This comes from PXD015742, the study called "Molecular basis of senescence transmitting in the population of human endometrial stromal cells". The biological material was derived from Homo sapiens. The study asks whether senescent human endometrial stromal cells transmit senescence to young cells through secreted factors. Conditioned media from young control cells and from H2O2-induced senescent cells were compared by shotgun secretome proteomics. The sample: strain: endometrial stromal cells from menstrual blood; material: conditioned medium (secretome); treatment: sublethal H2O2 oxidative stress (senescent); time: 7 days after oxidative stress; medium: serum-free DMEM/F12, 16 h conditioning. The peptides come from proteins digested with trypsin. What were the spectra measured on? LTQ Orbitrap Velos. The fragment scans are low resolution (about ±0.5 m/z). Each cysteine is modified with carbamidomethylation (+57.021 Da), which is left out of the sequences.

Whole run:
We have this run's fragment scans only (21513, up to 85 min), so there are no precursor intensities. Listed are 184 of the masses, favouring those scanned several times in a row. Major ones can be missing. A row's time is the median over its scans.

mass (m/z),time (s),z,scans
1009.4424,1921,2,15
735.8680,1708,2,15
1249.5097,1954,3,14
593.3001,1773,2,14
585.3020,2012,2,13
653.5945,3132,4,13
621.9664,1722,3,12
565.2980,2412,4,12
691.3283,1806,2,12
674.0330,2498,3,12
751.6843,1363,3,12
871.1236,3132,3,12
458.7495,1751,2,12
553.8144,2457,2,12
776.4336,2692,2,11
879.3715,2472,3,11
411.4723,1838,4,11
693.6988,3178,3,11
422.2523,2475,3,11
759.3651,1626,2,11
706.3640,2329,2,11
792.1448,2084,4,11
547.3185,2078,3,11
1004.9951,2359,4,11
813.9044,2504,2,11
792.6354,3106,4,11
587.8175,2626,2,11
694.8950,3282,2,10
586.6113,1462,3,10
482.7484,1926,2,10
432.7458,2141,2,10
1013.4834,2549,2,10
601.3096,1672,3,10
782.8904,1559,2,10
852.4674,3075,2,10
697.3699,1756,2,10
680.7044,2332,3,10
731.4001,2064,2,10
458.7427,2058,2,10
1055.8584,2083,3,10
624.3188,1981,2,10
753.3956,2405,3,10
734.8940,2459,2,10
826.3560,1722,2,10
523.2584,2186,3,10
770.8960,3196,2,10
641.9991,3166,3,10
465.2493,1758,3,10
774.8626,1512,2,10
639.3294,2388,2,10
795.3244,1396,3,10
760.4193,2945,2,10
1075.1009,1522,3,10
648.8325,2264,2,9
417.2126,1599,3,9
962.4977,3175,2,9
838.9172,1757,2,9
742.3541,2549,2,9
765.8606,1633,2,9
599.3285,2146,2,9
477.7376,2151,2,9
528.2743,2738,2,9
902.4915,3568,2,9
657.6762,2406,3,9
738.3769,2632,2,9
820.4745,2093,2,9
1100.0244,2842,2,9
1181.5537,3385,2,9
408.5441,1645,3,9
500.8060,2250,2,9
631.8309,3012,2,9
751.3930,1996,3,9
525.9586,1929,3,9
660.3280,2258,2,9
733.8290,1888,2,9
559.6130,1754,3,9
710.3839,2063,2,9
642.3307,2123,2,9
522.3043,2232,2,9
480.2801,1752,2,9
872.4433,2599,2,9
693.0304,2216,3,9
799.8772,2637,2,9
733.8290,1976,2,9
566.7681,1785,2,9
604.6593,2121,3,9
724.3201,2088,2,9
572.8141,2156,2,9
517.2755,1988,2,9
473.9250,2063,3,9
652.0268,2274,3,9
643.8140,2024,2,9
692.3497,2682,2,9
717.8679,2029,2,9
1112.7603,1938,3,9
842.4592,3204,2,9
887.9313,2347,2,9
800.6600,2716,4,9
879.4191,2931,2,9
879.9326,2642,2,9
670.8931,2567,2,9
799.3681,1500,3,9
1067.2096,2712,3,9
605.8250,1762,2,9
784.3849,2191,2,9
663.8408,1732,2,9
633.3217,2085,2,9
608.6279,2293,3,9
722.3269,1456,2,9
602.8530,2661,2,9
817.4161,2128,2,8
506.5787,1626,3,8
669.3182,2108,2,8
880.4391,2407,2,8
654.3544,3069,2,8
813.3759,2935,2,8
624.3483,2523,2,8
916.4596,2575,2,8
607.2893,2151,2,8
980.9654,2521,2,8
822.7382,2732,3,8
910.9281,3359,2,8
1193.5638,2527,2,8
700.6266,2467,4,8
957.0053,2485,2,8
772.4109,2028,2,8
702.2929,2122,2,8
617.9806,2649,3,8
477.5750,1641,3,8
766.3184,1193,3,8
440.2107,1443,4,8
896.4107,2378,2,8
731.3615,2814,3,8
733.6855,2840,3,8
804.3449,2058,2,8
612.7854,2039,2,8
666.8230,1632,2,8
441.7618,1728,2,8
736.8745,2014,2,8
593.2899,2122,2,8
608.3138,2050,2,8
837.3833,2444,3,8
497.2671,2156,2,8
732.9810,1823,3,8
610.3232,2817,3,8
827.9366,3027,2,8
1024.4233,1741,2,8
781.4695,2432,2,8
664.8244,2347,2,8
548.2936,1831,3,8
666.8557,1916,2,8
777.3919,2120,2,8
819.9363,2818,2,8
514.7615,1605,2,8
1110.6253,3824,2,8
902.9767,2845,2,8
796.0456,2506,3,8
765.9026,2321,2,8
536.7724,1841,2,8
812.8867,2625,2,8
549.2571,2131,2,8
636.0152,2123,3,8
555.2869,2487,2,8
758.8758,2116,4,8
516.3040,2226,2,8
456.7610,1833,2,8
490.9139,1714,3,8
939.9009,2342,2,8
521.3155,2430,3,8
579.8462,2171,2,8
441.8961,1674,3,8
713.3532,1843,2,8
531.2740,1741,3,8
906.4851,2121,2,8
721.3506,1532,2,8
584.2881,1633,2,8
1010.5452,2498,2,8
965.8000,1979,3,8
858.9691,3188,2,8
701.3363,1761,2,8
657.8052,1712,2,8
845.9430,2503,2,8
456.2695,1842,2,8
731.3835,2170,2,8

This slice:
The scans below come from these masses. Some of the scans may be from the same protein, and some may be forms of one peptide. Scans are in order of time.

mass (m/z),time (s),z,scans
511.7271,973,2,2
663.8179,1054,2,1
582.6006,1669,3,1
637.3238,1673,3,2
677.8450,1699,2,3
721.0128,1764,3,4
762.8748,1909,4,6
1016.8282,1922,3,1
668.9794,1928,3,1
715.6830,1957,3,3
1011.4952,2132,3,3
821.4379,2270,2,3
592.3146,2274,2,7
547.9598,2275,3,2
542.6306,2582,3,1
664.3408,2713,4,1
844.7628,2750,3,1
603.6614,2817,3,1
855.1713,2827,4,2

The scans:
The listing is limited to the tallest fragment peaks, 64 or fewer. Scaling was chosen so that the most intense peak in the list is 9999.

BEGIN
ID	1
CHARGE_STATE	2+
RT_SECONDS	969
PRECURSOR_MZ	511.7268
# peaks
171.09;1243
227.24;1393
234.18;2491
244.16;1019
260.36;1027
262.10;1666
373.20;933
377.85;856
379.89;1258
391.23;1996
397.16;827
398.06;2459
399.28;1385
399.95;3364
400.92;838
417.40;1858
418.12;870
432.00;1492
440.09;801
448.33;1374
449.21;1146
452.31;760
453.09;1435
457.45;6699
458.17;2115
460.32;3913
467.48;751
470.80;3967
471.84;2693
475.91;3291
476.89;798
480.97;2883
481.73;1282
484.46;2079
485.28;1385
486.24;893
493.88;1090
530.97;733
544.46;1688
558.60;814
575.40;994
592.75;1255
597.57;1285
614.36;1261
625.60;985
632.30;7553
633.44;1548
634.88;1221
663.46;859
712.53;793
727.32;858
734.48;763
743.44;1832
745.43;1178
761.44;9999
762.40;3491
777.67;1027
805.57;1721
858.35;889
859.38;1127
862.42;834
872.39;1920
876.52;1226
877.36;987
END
Ions assigned:
- 260.36: y2 +IK
- 460.32: y4 +EA
- 575.40: y5 +D
- 632.30: y6 +G
- 761.44: y7 +E
- 862.42: y8 +T
- 262.10: b2 +CT
- 391.23: b3 +E
- 614.36: y6-H2O
- 244.16: b2-H2O
- 373.20: b3-H2O
- 858.35: b8-H2O
- 234.18: a2
- 633.44: y6 isotope
- 762.40: y7 isotope
Proposed sequence: CTEGDEAIK
Estimated confidence: very high
Protein: Collagen alpha-2(IV) chain (COL4A2, P08572)

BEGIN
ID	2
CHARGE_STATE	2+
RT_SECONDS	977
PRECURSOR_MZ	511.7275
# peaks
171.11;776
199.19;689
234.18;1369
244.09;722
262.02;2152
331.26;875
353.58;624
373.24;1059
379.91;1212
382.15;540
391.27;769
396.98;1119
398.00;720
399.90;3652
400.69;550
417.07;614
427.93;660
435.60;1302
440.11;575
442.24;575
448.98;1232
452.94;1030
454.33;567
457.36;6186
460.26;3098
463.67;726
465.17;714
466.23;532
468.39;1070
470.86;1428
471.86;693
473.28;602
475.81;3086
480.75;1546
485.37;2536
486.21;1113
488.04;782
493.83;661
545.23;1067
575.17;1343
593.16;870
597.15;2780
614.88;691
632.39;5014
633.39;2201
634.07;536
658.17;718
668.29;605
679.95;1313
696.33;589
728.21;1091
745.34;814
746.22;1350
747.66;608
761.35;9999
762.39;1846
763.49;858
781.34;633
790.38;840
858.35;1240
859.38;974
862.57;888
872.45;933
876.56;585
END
Same precursor as scan 1 and at about the same time. The peaks in common include scan 1's b2, b3, y4, y5, y6, y7 and y8.
Ions assigned:
- 331.26: y3 +AIK
- 460.26: y4 +E
- 575.17: y5 +D
- 632.39: y6 +G
- 761.35: y7 +E
- 862.57: y8 +T
- 262.02: b2 +CT
- 391.27: b3 +E
- 442.24: y4-H2O
- 244.09: b2-H2O
- 373.24: b3-H2O
- 545.23: b5-H2O
- 745.34: b7-H2O
- 858.35: b8-H2O
- 234.18: a2
- 633.39: y6 isotope
- 762.39: y7 isotope
Proposed sequence: CTEGDEAIK
Estimated confidence: very high
Protein: Collagen alpha-2(IV) chain (COL4A2, P08572)

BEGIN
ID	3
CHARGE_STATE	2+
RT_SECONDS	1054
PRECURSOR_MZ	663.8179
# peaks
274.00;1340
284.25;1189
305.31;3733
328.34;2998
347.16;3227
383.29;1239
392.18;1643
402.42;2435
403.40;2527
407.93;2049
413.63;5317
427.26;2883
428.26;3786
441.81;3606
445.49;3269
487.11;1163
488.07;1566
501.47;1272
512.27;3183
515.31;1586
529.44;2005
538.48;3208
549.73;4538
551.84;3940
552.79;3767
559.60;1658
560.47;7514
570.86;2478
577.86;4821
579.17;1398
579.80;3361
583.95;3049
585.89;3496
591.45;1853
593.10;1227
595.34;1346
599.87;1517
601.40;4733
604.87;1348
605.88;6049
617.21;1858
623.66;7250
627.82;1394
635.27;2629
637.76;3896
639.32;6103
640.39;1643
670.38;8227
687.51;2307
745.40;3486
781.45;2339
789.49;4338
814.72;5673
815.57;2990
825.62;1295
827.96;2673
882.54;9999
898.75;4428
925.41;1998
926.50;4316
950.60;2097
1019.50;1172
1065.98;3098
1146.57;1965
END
Ions assigned:
- 305.31: y3 +GTK
- 402.42: y4 +P
- 560.47: y6 +GT
- 882.54: y10
- 441.81: y10 2+
- 577.86: y13 2+ +TGN
- 670.38: b8
- 925.41: b11 +PGT
- 427.26: b5-H2O
- 428.26: b5-NH3
Proposed sequence: GDTGNPGAPGTPGTK
Estimated confidence: very high
Protein: Collagen alpha-2(IV) chain (COL4A2, P08572)

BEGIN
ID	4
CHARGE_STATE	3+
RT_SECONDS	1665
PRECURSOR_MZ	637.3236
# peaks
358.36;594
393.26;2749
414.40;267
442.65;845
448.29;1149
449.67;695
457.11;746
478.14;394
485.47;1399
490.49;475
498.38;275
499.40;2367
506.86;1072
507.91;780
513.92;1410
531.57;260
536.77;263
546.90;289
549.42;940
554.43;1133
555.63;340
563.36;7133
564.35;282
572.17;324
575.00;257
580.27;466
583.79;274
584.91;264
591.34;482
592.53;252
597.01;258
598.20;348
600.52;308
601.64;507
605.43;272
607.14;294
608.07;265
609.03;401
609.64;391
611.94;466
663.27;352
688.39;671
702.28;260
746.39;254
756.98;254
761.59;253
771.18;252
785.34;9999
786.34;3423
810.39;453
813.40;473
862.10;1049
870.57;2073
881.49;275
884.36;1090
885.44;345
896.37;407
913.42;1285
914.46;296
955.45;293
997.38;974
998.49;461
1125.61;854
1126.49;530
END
Ions assigned:
- 688.39: y7
- 785.34: y8 +P
- 393.26: y8 2+
- 913.42: y9 +Q
- 513.92: y10 2+ +I
- 549.42: y11 2+ +A
- 870.57: y17 2+
- 884.36: b9
- 442.65: b9 2+
- 997.38: b10 +I
- 499.40: b10 2+
- 1125.61: b11 +Q
- 563.36: b11 2+
- 611.94: b12 2+ +P
- 554.43: b11-H2O 2+
- 786.34: y8 isotope
- 885.44: b9 isotope
- 914.46: y9 isotope
- 998.49: b10 isotope
- 1126.49: b11 isotope
Proposed sequence: AVGGDRQEAIQPGCIGGPK
Estimated confidence: high
Protein: Collagen alpha-2(IV) chain (COL4A2, P08572)

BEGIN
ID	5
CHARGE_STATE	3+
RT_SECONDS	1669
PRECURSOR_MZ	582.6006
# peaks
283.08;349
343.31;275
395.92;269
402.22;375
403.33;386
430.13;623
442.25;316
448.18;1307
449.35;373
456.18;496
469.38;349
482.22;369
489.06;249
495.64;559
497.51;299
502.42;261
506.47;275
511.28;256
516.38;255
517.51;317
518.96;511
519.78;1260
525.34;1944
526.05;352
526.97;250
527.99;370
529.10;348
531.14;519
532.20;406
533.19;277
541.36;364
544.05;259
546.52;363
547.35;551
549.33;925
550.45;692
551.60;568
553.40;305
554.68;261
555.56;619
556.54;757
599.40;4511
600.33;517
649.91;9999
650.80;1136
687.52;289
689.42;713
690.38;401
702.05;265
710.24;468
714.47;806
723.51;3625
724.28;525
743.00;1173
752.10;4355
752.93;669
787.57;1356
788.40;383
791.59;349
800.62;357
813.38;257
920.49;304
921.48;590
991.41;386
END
Ions assigned:
- 689.42: y7
- 442.25: y9 2+ +GH
- 599.40: y12 2+ +GEQ
- 723.51: y14 2+ +FT
- 752.10: y15 2+ +G
- 787.57: y16 2+ +A
- 525.34: y16 3+
- 549.33: b6
- 920.49: b10
- 714.47: y14-H2O 2+
- 743.00: y15-H2O 2+
- 448.18: b5 or y4
- 649.91: y13 2+ or b14 2+
- 690.38: y7 isotope
Proposed sequence: GDAGFTGEQGHPGSPGFK
Estimated confidence: very high
Protein: Collagen alpha-2(IV) chain (COL4A2, P08572)

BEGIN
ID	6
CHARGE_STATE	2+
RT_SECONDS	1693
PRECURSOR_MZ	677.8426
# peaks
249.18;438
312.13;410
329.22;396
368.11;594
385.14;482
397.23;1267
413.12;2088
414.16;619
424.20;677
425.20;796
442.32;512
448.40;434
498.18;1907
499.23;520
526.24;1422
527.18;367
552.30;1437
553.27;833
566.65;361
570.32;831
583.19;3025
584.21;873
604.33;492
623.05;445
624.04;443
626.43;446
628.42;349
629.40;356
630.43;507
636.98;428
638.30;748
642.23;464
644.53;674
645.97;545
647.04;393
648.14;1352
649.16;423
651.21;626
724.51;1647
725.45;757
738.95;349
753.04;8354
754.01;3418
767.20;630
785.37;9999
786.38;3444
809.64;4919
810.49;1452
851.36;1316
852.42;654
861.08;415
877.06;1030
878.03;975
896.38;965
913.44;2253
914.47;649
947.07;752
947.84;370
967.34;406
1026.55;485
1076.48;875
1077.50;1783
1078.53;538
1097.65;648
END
Compared with scan 4, this peptide measures about 555.28 Da lighter. The peaks in common include scan 4's y8 and y9. Moved by the same mass: that scan's b9 to 329.22 (b3 here), b10 to 442.32 (b4 here), b11 to 570.32 (b5 here).
Ions assigned:
- 785.37: y8
- 913.44: y9 +Q
- 1097.65: y11 +AI
- 329.22: b3 +QEA
- 442.32: b4 +I
- 570.32: b5 +Q
- 724.51: b7 +PG
- 896.38: y9-NH3
- 312.13: b3-NH3
- 424.20: b4-H2O
- 425.20: b4-NH3
- 552.30: b5-H2O
- 725.45: b7 isotope
- 786.38: y8 isotope
- 914.47: y9 isotope
Proposed sequence: QEAIQPGCIGGPK
Estimated confidence: high
Protein: Collagen alpha-2(IV) chain (COL4A2, P08572)

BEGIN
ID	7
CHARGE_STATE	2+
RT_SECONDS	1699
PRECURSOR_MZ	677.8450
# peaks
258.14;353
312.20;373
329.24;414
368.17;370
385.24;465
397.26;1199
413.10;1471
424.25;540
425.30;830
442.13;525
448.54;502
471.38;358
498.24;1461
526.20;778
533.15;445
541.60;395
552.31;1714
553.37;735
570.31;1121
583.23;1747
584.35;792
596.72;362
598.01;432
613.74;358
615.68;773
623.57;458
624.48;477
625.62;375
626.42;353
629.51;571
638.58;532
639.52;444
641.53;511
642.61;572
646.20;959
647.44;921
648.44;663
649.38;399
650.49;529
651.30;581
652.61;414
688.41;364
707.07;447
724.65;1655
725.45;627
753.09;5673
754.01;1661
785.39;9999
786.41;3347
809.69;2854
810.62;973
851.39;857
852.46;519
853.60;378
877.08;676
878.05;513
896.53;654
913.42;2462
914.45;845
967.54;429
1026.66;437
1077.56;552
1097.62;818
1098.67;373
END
The same precursor as scan 6 and at about the same time. Shared peaks include scan 6's b3, b5, y8, y9 and y11.
Ions assigned:
- 471.38: y5
- 688.41: y7 +GC
- 785.39: y8 +P
- 913.42: y9 +Q
- 1097.62: y11 +AI
- 258.14: b2 +QE
- 329.24: b3 +A
- 570.31: b5 +IQ
- 896.53: y9-NH3
- 312.20: b3-NH3
- 424.25: b4-H2O
- 425.30: b4-NH3
- 552.31: b5-H2O
- 786.41: y8 isotope
- 914.45: y9 isotope
- 1098.67: y11 isotope
Proposed sequence: QEAIQPGCIGGPK
Estimated confidence: very high
Protein: Collagen alpha-2(IV) chain (COL4A2, P08572)

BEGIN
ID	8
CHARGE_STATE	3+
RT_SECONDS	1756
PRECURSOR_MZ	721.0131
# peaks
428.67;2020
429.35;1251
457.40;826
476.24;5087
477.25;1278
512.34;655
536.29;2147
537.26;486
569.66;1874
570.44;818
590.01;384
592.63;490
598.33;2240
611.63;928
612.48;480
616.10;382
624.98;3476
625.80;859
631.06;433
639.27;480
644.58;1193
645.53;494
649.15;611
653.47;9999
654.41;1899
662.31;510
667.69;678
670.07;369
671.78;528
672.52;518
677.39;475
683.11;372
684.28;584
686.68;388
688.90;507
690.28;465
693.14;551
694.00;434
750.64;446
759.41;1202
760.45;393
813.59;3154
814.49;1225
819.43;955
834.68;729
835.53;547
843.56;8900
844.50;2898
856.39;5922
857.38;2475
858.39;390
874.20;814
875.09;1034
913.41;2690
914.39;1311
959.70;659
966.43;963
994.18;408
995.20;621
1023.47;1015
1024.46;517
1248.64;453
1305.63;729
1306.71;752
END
Ions assigned:
- 476.24: y4
- 662.31: y6 +GE
- 759.41: y7 +P
- 856.39: y8 +P
- 428.67: y8 2+
- 913.41: y9 +G
- 457.40: y9 2+
- 569.66: y11 2+ +PQ
- 598.33: y12 2+ +G
- 671.78: y13 2+ +M(+15.99)
- 813.59: y16 2+ +PGE
- 536.29: b6
- 690.28: b8 +PG
- 819.43: b9 +E
- 966.43: b10 +M(+15.99)
- 1023.47: b11 +G
- 1248.64: b13 +PQ
- 624.98: b13 2+
- 1305.63: b14 +G
- 653.47: b14 2+
- 843.56: b18 2+
- 477.25: y4 isotope
- 537.26: b6 isotope
- 760.45: y7 isotope
- 857.38: y8 isotope
- 914.39: y9 isotope
- 1306.71: b14 isotope
Proposed sequence: RGPPGAPGEM(+15.99)GPQGPPGEPGFR
Estimated confidence: very high
Protein: Collagen alpha-2(IV) chain (COL4A2, P08572)

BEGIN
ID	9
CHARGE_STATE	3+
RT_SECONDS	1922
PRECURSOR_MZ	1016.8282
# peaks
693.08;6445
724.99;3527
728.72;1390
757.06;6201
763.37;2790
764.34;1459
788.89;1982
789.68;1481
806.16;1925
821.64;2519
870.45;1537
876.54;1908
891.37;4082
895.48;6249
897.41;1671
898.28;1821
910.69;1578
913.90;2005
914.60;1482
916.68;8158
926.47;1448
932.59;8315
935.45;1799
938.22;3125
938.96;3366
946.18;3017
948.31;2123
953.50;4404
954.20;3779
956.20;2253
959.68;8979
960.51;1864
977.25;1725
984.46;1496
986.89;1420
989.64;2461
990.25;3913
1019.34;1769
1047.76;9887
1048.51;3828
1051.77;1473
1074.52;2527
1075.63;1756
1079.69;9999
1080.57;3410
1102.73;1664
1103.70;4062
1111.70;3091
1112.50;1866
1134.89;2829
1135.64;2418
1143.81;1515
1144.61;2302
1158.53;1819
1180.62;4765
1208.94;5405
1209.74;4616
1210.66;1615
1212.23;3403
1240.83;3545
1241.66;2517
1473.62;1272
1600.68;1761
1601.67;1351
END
Ions assigned:
- 897.41: y9
- 984.46: y10 +S
- 724.99: y15 2+
- 788.89: y17 2+ +GA
- 946.18: y20 2+ +GQE
- 1079.69: y23 2+ +GPI
- 1143.81: y24 2+ +Q
- 1212.23: y25 2+ +H
- 1240.83: y26 2+ +G
- 916.68: y29 3+ +GPI
- 959.68: y30 3+ +E
- 763.37: b8
- 891.37: b9 +Q
- 948.31: b10 +G
- 1158.53: b12 +PI
- 1600.68: b17
- 956.20: b20 2+ +PGR
- 1144.61: b25-H2O 2+
- 764.34: b8 isotope
- 1601.67: b17 isotope
Proposed sequence: GDEGPIGHQGPIGQEGAPGRPGSPGLPGM(+15.99)PGR
Estimated confidence: high
Protein: Collagen alpha-2(IV) chain (COL4A2, P08572)

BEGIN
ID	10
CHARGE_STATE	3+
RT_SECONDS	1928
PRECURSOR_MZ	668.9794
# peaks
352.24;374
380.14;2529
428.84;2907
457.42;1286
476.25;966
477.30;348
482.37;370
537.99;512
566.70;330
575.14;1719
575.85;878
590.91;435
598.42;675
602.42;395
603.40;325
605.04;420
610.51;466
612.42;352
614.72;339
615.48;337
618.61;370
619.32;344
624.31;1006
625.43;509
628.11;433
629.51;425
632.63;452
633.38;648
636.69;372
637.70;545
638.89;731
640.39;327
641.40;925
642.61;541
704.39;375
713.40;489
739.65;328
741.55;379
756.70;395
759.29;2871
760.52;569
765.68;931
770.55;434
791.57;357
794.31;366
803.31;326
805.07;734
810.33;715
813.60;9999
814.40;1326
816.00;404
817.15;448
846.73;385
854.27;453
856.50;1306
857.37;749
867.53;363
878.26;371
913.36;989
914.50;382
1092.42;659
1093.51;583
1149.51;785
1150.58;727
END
Against scan 8, this peptide measures about 156.10 Da lighter. The peaks in common include that scan's y4, y7, y8, y8 2+, y9, y9 2+, y12 2+ and y16 2+. Moved by the same mass, divided by the ion's charge: that scan's b6 to 380.14 (b5 here), b10 to 810.33 (b9 here), b13 to 1092.42 (b12 here), b14 to 1149.51 (b13 here), b14 2+ to 575.14 (b13 2+ here).
Ions assigned:
- 476.25: y4
- 759.29: y7 +PGE
- 856.50: y8 +P
- 428.84: y8 2+
- 913.36: y9 +G
- 457.42: y9 2+
- 598.42: y12 2+ +GPQ
- 813.60: y16 2+
- 380.14: b5
- 810.33: b9
- 1092.42: b12 +GPQ
- 1149.51: b13 +G
- 575.14: b13 2+
- 765.68: b17 2+
- 857.37: y8 isotope
- 914.50: y9 isotope
Proposed sequence: GPPGAPGEM(+15.99)GPQGPPGEPGFR
Estimated confidence: high
Protein: Collagen alpha-2(IV) chain (COL4A2, P08572)

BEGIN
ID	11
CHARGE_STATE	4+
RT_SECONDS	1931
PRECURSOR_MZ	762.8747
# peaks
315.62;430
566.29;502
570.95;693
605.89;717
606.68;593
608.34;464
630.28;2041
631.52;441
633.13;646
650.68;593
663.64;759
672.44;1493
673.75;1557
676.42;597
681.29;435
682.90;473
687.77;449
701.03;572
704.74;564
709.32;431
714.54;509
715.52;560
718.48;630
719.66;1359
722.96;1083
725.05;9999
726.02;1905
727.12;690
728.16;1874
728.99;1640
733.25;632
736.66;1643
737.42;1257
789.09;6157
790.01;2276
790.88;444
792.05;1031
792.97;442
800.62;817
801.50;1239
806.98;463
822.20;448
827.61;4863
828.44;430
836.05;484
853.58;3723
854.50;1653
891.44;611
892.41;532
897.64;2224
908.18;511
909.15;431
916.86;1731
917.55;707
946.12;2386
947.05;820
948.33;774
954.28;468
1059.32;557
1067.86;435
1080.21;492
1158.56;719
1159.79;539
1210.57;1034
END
The same neutral mass as scan 9, in a different charge state and at about the same time. Shared peaks include that scan's b9, b12, y9, y15 2+, y17 2+, y20 2+ and y29 3+.
Ions assigned:
- 630.28: y6
- 800.62: y8 +GL
- 897.64: y9 +P
- 725.05: y15 2+
- 789.09: y17 2+ +GA
- 853.58: y18 2+ +E
- 917.55: y19 2+ +Q
- 946.12: y20 2+ +G
- 827.61: y26 3+
- 916.86: y29 3+ +GPI
- 891.44: b9
- 1158.56: b12 +GPI
- 672.44: b14 2+ +GQ
- 1210.57: b26 2+
- 792.05: b17-H2O 2+
Proposed sequence: GDEGPIGHQGPIGQEGAPGRPGSPGLPGM(+15.99)PGR
Estimated confidence: high
Protein: Collagen alpha-2(IV) chain (COL4A2, P08572)

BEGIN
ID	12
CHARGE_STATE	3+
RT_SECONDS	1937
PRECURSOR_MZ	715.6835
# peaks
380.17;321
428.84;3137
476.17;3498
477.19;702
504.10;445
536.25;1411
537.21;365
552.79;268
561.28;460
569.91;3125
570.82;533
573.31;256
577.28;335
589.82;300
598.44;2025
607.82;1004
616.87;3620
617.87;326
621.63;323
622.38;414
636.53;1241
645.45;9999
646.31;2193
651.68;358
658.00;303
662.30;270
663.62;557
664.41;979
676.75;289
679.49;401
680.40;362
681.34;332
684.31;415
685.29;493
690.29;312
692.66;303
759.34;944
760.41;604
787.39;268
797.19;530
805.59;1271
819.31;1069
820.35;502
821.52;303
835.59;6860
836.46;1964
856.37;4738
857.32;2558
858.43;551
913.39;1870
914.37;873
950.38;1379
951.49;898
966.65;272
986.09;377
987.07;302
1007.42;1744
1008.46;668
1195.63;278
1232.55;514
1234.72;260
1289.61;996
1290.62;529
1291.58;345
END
Relative to scan 8, this peptide measures about 15.99 Da lighter. Recurring here: that scan's y4, y6, y7, y8, y8 2+, y9, y11 2+ and y12 2+. Shifted by that mass, divided by the ion's charge: scan 8's b10 to 950.38, b11 to 1007.42, b13 to 1232.55, b13 2+ to 616.87, b14 to 1289.61.
Ions assigned:
- 476.17: y4
- 662.30: y6 +GE
- 759.34: y7 +P
- 856.37: y8 +P
- 428.84: y8 2+
- 913.39: y9 +G
- 569.91: y11 2+ +PQ
- 1195.63: y12 +G
- 598.44: y12 2+
- 805.59: y16 2+
- 966.65: y20 2+
- 536.25: b6
- 690.29: b8 +PG
- 819.31: b9 +E
- 950.38: b10 +M
- 1007.42: b11 +G
- 504.10: b11 2+
- 552.79: b12 2+ +P
- 1232.55: b13 +Q
- 616.87: b13 2+
- 1289.61: b14 +G
- 645.45: b14 2+
- 835.59: b18 2+
- 607.82: b13-H2O 2+
- 636.53: b14-H2O 2+
- 477.19: y4 isotope
- 537.21: b6 isotope
- 760.41: y7 isotope
- 820.35: b9 isotope
- 857.32: y8 isotope
- 914.37: y9 isotope
- 951.49: b10 isotope
- 1008.46: b11 isotope
- 1290.62: b14 isotope
Proposed sequence: RGPPGAPGEMGPQGPPGEPGFR
Estimated confidence: very high
Protein: Collagen alpha-2(IV) chain (COL4A2, P08572)

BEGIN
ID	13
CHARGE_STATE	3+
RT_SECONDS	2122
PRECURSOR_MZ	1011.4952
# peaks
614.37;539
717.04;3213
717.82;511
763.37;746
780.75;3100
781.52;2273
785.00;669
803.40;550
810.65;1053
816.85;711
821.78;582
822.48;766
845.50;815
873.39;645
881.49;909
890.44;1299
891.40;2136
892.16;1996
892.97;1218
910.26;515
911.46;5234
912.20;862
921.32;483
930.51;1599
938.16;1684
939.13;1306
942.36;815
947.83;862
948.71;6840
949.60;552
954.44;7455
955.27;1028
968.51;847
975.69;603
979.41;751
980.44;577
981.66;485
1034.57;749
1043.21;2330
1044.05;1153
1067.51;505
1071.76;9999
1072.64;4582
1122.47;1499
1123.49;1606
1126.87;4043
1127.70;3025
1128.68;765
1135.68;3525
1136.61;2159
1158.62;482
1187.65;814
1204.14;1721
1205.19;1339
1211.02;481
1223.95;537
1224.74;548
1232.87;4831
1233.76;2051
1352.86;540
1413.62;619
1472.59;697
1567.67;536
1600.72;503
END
Relative to scan 9, the neutral mass is about 16.00 Da lighter. Shared peaks include that scan's b8, b9, b12 and b17. Moved by the same mass, divided by the ion's charge: that scan's y9 to 881.49, y10 to 968.51, y15 2+ to 717.04, y17 2+ to 780.75, y20 2+ to 938.16.
Ions assigned:
- 614.37: y6
- 881.49: y9 +PGL
- 968.51: y10 +S
- 1122.47: y12 +PG
- 717.04: y15 2+ +PGR
- 780.75: y17 2+ +GA
- 845.50: y18 2+ +E
- 938.16: y20 2+ +GQ
- 1043.21: y22 2+ +PI
- 1071.76: y23 2+ +G
- 1135.68: y24 2+ +Q
- 1204.14: y25 2+ +H
- 1232.87: y26 2+ +G
- 911.46: y29 3+ +GPI
- 954.44: y30 3+ +E
- 763.37: b8
- 891.40: b9 +Q
- 1158.62: b12 +GPI
- 1472.59: b15 +GQE
- 1600.72: b17 +GA
- 1352.86: b29 2+
- 873.39: b9-H2O
- 930.51: b10-H2O
- 1067.51: b23-H2O 2+
- 1187.65: a13
Proposed sequence: GDEGPIGHQGPIGQEGAPGRPGSPGLPGMPGR
Estimated confidence: high
Protein: Collagen alpha-2(IV) chain (COL4A2, P08572)

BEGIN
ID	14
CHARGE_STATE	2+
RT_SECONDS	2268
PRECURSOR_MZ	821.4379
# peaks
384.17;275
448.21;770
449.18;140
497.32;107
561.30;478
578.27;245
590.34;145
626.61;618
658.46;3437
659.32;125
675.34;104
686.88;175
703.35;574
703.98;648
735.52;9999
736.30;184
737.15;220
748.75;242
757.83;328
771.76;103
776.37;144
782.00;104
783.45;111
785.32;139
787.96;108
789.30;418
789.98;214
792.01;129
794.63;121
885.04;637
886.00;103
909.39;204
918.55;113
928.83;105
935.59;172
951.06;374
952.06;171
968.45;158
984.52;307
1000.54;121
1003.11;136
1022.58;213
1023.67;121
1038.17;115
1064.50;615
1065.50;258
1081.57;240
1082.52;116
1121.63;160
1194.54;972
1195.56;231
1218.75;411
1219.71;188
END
Ions assigned:
- 448.21: y4
- 561.30: y5 +L
- 1218.75: y12
- 658.46: y13 2+ +P
- 735.52: y15 2+ +PG
- 578.27: b7
- 1081.57: b12
- 1194.54: b13 +L
- 449.18: y4 isotope
- 1082.52: b12 isotope
- 1195.56: b13 isotope
- 1219.71: y12 isotope
Proposed sequence: GDPGPPGPPPVILPGM(+15.99)K
Estimated confidence: very high
Protein: Collagen alpha-2(IV) chain (COL4A2, P08572)

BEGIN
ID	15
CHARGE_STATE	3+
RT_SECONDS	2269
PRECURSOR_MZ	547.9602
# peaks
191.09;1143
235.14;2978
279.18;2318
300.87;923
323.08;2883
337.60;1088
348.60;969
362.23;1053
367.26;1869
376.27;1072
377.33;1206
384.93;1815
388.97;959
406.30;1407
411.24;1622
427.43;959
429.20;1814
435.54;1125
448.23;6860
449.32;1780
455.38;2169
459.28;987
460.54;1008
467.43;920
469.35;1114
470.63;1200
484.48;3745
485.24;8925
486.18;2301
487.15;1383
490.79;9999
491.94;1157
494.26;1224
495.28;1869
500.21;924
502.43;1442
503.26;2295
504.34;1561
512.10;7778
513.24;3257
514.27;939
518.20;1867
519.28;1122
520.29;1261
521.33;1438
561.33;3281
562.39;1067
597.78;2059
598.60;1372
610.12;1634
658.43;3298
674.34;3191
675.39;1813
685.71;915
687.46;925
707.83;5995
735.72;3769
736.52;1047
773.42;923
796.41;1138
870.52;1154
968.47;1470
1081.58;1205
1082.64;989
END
Same neutral mass as scan 14, in a different charge state and at about the same time. Shared peaks include scan 14's b12, y4, y5, y13 2+ and y15 2+.
Ions assigned:
- 448.23: y4
- 561.33: y5 +L
- 674.34: y6 +I
- 773.42: y7 +V
- 870.52: y8 +P
- 484.48: y9 2+ +P
- 610.12: y12 2+ +PGP
- 658.43: y13 2+ +P
- 735.72: y15 2+ +PG
- 521.33: b6
- 968.47: b11
- 485.24: b11 2+
- 1081.58: b12 +I
- 597.78: b13 2+ +L
- 503.26: b6-H2O
- 435.54: b10 2+ or y8 2+
- 449.32: y4 isotope
- 562.39: y5 isotope
- 1082.64: b12 isotope
Proposed sequence: GDPGPPGPPPVILPGM(+15.99)K
Estimated confidence: very high
Protein: Collagen alpha-2(IV) chain (COL4A2, P08572)

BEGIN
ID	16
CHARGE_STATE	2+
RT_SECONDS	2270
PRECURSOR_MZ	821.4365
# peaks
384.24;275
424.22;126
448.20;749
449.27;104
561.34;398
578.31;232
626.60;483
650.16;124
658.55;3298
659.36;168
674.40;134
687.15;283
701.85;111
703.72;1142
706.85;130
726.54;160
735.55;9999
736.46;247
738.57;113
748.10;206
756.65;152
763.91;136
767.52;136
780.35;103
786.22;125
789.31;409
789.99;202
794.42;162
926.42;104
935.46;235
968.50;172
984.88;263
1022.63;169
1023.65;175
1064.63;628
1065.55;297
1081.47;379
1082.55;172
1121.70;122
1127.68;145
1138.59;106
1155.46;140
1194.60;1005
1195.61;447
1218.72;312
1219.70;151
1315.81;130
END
Same neutral mass as scan 15, in a different charge state and at about the same time. Recurring here: that scan's b11, b12, y4, y5, y6, y13 2+ and y15 2+.
Ions assigned:
- 448.20: y4
- 561.34: y5 +L
- 674.40: y6 +I
- 1064.63: y10
- 1218.72: y12 +PG
- 658.55: y13 2+ +P
- 687.15: y14 2+ +G
- 735.55: y15 2+ +P
- 578.31: b7
- 968.50: b11
- 1081.47: b12 +I
- 1194.60: b13 +L
- 449.27: y4 isotope
- 1065.55: y10 isotope
- 1082.55: b12 isotope
- 1195.61: b13 isotope
- 1219.70: y12 isotope
Proposed sequence: GDPGPPGPPPVILPGM(+15.99)K
Estimated confidence: very high
Protein: Collagen alpha-2(IV) chain (COL4A2, P08572)

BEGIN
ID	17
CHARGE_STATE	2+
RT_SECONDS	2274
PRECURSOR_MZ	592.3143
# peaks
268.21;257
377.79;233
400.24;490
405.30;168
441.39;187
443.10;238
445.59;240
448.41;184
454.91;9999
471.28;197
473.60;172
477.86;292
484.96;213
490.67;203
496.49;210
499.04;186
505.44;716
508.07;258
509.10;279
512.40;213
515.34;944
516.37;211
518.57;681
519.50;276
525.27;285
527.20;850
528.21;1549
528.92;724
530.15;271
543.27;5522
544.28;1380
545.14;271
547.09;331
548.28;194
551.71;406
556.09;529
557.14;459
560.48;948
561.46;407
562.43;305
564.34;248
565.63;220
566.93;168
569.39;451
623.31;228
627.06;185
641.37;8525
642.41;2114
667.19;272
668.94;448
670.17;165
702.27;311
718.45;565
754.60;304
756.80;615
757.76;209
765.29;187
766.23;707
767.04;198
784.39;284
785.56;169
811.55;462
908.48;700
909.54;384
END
Ions assigned:
- 400.24: y4
- 544.28: y6 +GS
- 641.37: y7 +P
- 811.55: y9 +GL
- 908.48: y10 +P
- 454.91: y10 2+
- 528.21: y11 2+ +F
- 543.27: b6
- 784.39: b9 +PGS
- 527.20: y6-NH3
- 525.27: b6-H2O
- 515.34: a6
- 545.14: y6 isotope
- 642.41: y7 isotope
- 785.56: b9 isotope
- 909.54: y10 isotope
Proposed sequence: AGFPGLPGSPGAR
Estimated confidence: very high
Protein: Collagen alpha-2(IV) chain (COL4A2, P08572)

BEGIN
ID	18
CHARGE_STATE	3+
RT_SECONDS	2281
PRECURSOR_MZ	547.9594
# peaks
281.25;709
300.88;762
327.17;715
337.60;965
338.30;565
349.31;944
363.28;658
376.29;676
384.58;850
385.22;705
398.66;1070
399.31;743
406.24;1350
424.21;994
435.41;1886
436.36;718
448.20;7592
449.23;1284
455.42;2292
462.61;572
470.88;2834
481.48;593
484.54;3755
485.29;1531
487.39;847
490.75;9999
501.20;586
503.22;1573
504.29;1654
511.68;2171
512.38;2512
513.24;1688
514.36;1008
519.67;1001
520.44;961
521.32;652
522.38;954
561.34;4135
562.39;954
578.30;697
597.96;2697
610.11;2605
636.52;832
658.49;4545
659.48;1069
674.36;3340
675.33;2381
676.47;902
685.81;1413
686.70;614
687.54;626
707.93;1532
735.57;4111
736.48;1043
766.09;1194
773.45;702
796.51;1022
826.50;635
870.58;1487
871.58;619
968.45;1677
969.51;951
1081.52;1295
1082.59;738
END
The same neutral mass as scan 16, at another charge and at about the same time. Shared peaks include scan 16's b7, b11, b12, y4, y6, y13 2+ and y15 2+.
Ions assigned:
- 448.20: y4
- 281.25: y5 2+ +L
- 674.36: y6 +I
- 773.45: y7 +V
- 870.58: y8 +P
- 610.11: y12 2+
- 658.49: y13 2+ +P
- 735.57: y15 2+ +PG
- 327.17: b4
- 424.21: b5 +P
- 578.30: b7 +PG
- 435.41: b10 2+ +PPP
- 968.45: b11 +V
- 1081.52: b12 +I
- 597.96: b13 2+ +L
- 406.24: b5-H2O
- 503.22: b6-H2O
- 484.54: y9 2+ or b11 2+
- 561.34: y5 or y11 2+
- 449.23: y4 isotope
- 871.58: y8 isotope
- 969.51: b11 isotope
- 1082.59: b12 isotope
Proposed sequence: GDPGPPGPPPVILPGM(+15.99)K
Estimated confidence: very high
Protein: Collagen alpha-2(IV) chain (COL4A2, P08572)

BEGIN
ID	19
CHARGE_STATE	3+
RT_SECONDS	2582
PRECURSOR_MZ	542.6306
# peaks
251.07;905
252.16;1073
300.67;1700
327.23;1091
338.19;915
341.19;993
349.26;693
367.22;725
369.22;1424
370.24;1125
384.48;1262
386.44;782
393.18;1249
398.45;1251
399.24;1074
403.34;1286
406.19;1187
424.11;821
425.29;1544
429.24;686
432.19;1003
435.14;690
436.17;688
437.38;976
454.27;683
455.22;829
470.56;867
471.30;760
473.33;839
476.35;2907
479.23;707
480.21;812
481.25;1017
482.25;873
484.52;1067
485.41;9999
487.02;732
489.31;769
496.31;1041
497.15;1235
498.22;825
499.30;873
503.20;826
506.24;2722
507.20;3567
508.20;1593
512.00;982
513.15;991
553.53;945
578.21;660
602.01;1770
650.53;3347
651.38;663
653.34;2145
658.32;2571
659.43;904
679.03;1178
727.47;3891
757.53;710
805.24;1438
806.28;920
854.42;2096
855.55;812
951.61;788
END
Relative to scan 18, the neutral mass is about 15.99 Da lighter. Shared peaks include that scan's b4, b5, b7 and b10 2+. Shifted by that mass, divided by the ion's charge: scan 18's y4 to 432.19, y6 to 658.32, y7 to 757.53, y8 to 854.42, y12 2+ to 602.01.
Ions assigned:
- 432.19: y4
- 658.32: y6 +IL
- 757.53: y7 +V
- 854.42: y8 +P
- 951.61: y9 +P
- 476.35: y9 2+
- 553.53: y11 2+ +GP
- 602.01: y12 2+ +P
- 650.53: y13 2+ +P
- 679.03: y14 2+ +G
- 727.47: y15 2+ +P
- 327.23: b4
- 424.11: b5 +P
- 578.21: b7 +PG
- 338.19: b8 2+ +P
- 435.14: b10 2+ +PP
- 406.19: b5-H2O
- 503.20: b6-H2O
- 659.43: y6 isotope
- 855.55: y8 isotope
Proposed sequence: GDPGPPGPPPVILPGMK
Estimated confidence: very high
Protein: Collagen alpha-2(IV) chain (COL4A2, P08572)

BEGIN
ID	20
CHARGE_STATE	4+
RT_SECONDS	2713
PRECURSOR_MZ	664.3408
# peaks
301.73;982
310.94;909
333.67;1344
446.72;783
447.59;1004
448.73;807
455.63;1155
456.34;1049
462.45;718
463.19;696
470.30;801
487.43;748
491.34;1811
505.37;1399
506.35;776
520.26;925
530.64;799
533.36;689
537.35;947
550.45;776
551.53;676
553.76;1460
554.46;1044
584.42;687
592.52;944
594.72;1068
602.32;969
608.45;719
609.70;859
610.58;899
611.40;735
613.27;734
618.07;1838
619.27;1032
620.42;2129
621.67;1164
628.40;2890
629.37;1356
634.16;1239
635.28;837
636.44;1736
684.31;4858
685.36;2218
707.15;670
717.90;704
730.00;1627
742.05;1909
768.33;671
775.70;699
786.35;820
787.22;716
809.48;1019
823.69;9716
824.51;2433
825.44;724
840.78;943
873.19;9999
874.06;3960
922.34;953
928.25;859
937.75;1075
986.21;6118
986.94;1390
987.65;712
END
Ions assigned:
- 470.30: y4
- 742.05: y12 2+
- 823.69: y13 2+ +Y
- 873.19: y14 2+ +V
- 937.75: y15 2+ +E
- 986.21: y16 2+ +P
- 537.35: b5
- 684.31: b6 +M(+15.99)
- 505.37: b9 2+ +PEV
- 463.19: b4-NH3
- 520.26: b5-NH3
- 685.36: b6 isotope
Proposed sequence: TLHQGM(+15.99)PEVYNFDFITM(+15.99)KPILK
Estimated confidence: very high
Protein: Phospholipase B-like 1 (PLBD1, Q6P4A8)

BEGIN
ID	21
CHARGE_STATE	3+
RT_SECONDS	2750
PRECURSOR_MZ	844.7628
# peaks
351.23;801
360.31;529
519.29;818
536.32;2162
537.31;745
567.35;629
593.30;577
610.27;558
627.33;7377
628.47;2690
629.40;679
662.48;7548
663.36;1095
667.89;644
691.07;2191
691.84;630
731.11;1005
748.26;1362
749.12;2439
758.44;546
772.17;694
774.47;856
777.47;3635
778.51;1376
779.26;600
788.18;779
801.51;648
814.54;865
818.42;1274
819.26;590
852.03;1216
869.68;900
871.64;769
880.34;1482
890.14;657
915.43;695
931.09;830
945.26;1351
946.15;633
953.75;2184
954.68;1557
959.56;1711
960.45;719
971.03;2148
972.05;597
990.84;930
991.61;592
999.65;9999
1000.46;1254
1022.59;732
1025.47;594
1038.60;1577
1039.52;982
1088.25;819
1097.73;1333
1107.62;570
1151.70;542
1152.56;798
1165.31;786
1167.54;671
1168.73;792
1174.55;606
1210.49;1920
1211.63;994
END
Ions assigned:
- 360.31: y3 +QGR
- 627.33: y6 +PGL
- 774.47: y7 +F
- 959.56: y9 +QG
- 662.48: y13 2+
- 691.07: y14 2+ +G
- 748.26: y15 2+ +N
- 536.32: b6
- 593.30: b7 +G
- 818.42: b9 +PQ
- 1038.60: b11 +GY
- 1152.56: b12 +N
- 731.11: b16 2+
- 880.34: b19 2+ +LQG
- 953.75: b20 2+ +F
- 814.54: y8-NH3
- 519.29: b6-NH3
- 801.51: b9-NH3
- 537.31: b6 isotope
- 628.47: y6 isotope
- 819.26: b9 isotope
- 960.45: y9 isotope
- 1039.52: b11 isotope
Proposed sequence: GQPGPVGPQGYNGPPGLQGFPGLQGR
Estimated confidence: high
Protein: Collagen alpha-2(IV) chain (COL4A2, P08572)

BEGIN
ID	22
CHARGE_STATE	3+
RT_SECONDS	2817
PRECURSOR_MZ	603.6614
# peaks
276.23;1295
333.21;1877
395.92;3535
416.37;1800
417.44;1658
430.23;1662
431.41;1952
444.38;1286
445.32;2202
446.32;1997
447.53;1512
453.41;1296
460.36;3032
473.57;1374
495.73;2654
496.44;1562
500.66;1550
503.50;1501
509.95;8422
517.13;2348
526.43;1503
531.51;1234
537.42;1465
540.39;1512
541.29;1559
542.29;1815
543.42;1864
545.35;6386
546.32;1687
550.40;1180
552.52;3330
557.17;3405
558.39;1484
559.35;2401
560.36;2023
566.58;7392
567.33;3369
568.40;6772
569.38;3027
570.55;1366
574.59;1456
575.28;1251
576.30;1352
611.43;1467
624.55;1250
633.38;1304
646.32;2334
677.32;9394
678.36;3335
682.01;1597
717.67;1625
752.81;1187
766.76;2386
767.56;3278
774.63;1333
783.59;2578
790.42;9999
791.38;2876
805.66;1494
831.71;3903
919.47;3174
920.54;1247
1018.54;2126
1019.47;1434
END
Ions assigned:
- 276.23: y2 +EK
- 333.21: y3 +G
- 677.32: y6 +ACI
- 790.42: y7 +I
- 395.92: y7 2+
- 919.47: b10
- 460.36: b10 2+
- 1018.54: b11 +V
- 509.95: b11 2+
- 566.58: b12 2+ +I
- 682.01: b14 2+ +AC
- 831.71: b17 2+ +IGE
- 545.35: b6-H2O
- 546.32: b6-H2O isotope
- 678.36: y6 isotope
- 791.38: y7 isotope
- 920.54: b10 isotope
- 1019.47: b11 isotope
Proposed sequence: VAHALAEGLGVIACIGEK with an M+1 precursor
Estimated confidence: high
Other candidates: M(+15.99)KPALFSVLCEIKEK (very low)
The evidence is split between these peptides.
Protein: Triosephosphate isomerase (TPI1, P60174)

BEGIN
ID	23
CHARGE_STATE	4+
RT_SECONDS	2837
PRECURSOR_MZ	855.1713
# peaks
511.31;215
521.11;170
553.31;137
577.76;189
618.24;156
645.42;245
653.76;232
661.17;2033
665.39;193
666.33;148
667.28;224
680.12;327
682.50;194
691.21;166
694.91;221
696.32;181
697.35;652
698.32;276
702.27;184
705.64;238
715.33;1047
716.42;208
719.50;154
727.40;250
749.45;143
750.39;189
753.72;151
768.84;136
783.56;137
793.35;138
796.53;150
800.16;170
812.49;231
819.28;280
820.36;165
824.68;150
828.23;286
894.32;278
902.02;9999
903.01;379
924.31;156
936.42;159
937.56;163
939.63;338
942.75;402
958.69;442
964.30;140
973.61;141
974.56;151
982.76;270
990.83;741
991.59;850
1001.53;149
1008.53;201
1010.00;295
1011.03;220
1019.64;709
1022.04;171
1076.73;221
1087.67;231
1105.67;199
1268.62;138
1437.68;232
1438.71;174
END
Ions assigned:
- 1008.53: y8
- 653.76: y11 2+ +GQI
- 942.75: y18 2+
- 990.83: y19 2+ +P
- 661.17: y19 3+
- 1019.64: y20 2+ +G
- 680.12: y20 3+
- 902.02: y27 3+
- 939.63: y28 3+ +L
- 958.69: y29 3+ +G
- 715.33: b8
- 812.49: b9 +P
- 1437.68: b16
- 697.35: b8-H2O
- 698.32: b8-H2O isotope
- 1438.71: b16 isotope
Proposed sequence: GFPGDAGLPGPPGFLGPPGPAGTPGQIDCDTDVKR
Estimated confidence: high
Protein: Collagen alpha-2(IV) chain (COL4A2, P08572)

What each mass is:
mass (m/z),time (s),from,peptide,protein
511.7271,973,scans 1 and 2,CTEGDEAIK,COL4A2
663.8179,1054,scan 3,GDTGNPGAPGTPGTK,COL4A2
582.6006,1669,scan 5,GDAGFTGEQGHPGSPGFK,COL4A2
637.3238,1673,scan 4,AVGGDRQEAIQPGCIGGPK,COL4A2
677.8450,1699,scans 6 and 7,QEAIQPGCIGGPK,COL4A2
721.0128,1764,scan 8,RGPPGAPGEM(+15.99)GPQGPPGEPGFR,COL4A2
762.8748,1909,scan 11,GDEGPIGHQGPIGQEGAPGRPGSPGLPGM(+15.99)PGR,COL4A2
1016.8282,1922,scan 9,GDEGPIGHQGPIGQEGAPGRPGSPGLPGM(+15.99)PGR,COL4A2
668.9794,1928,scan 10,GPPGAPGEM(+15.99)GPQGPPGEPGFR,COL4A2
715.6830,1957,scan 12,RGPPGAPGEMGPQGPPGEPGFR,COL4A2
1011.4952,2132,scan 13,GDEGPIGHQGPIGQEGAPGRPGSPGLPGMPGR,COL4A2
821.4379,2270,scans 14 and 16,GDPGPPGPPPVILPGM(+15.99)K,COL4A2
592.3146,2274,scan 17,AGFPGLPGSPGAR,COL4A2
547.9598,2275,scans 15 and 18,GDPGPPGPPPVILPGM(+15.99)K,COL4A2
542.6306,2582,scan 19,GDPGPPGPPPVILPGMK,COL4A2
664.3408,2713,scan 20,TLHQGM(+15.99)PEVYNFDFITM(+15.99)KPILK,PLBD1
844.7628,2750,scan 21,GQPGPVGPQGYNGPPGLQGFPGLQGR,COL4A2
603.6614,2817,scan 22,VAHALAEGLGVIACIGEK with an M+1 precursor,TPI1
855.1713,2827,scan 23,GFPGDAGLPGPPGFLGPPGPAGTPGQIDCDTDVKR,COL4A2

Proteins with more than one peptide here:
- Scans 1, 2, 3, 4, 5, 6, 7, 8, 9, 10, 11, 12, 13, 14, 15, 16, 17, 18, 19, 21 and 23: 12 peptides of Collagen alpha-2(IV) chain (COL4A2, P08572). These scans cover residues 61-86, 459-471, 485-493, 633-686, 890-907, 971-987, 1311-1325, 1410-1431 and 1453-1484 of its 1712 residues.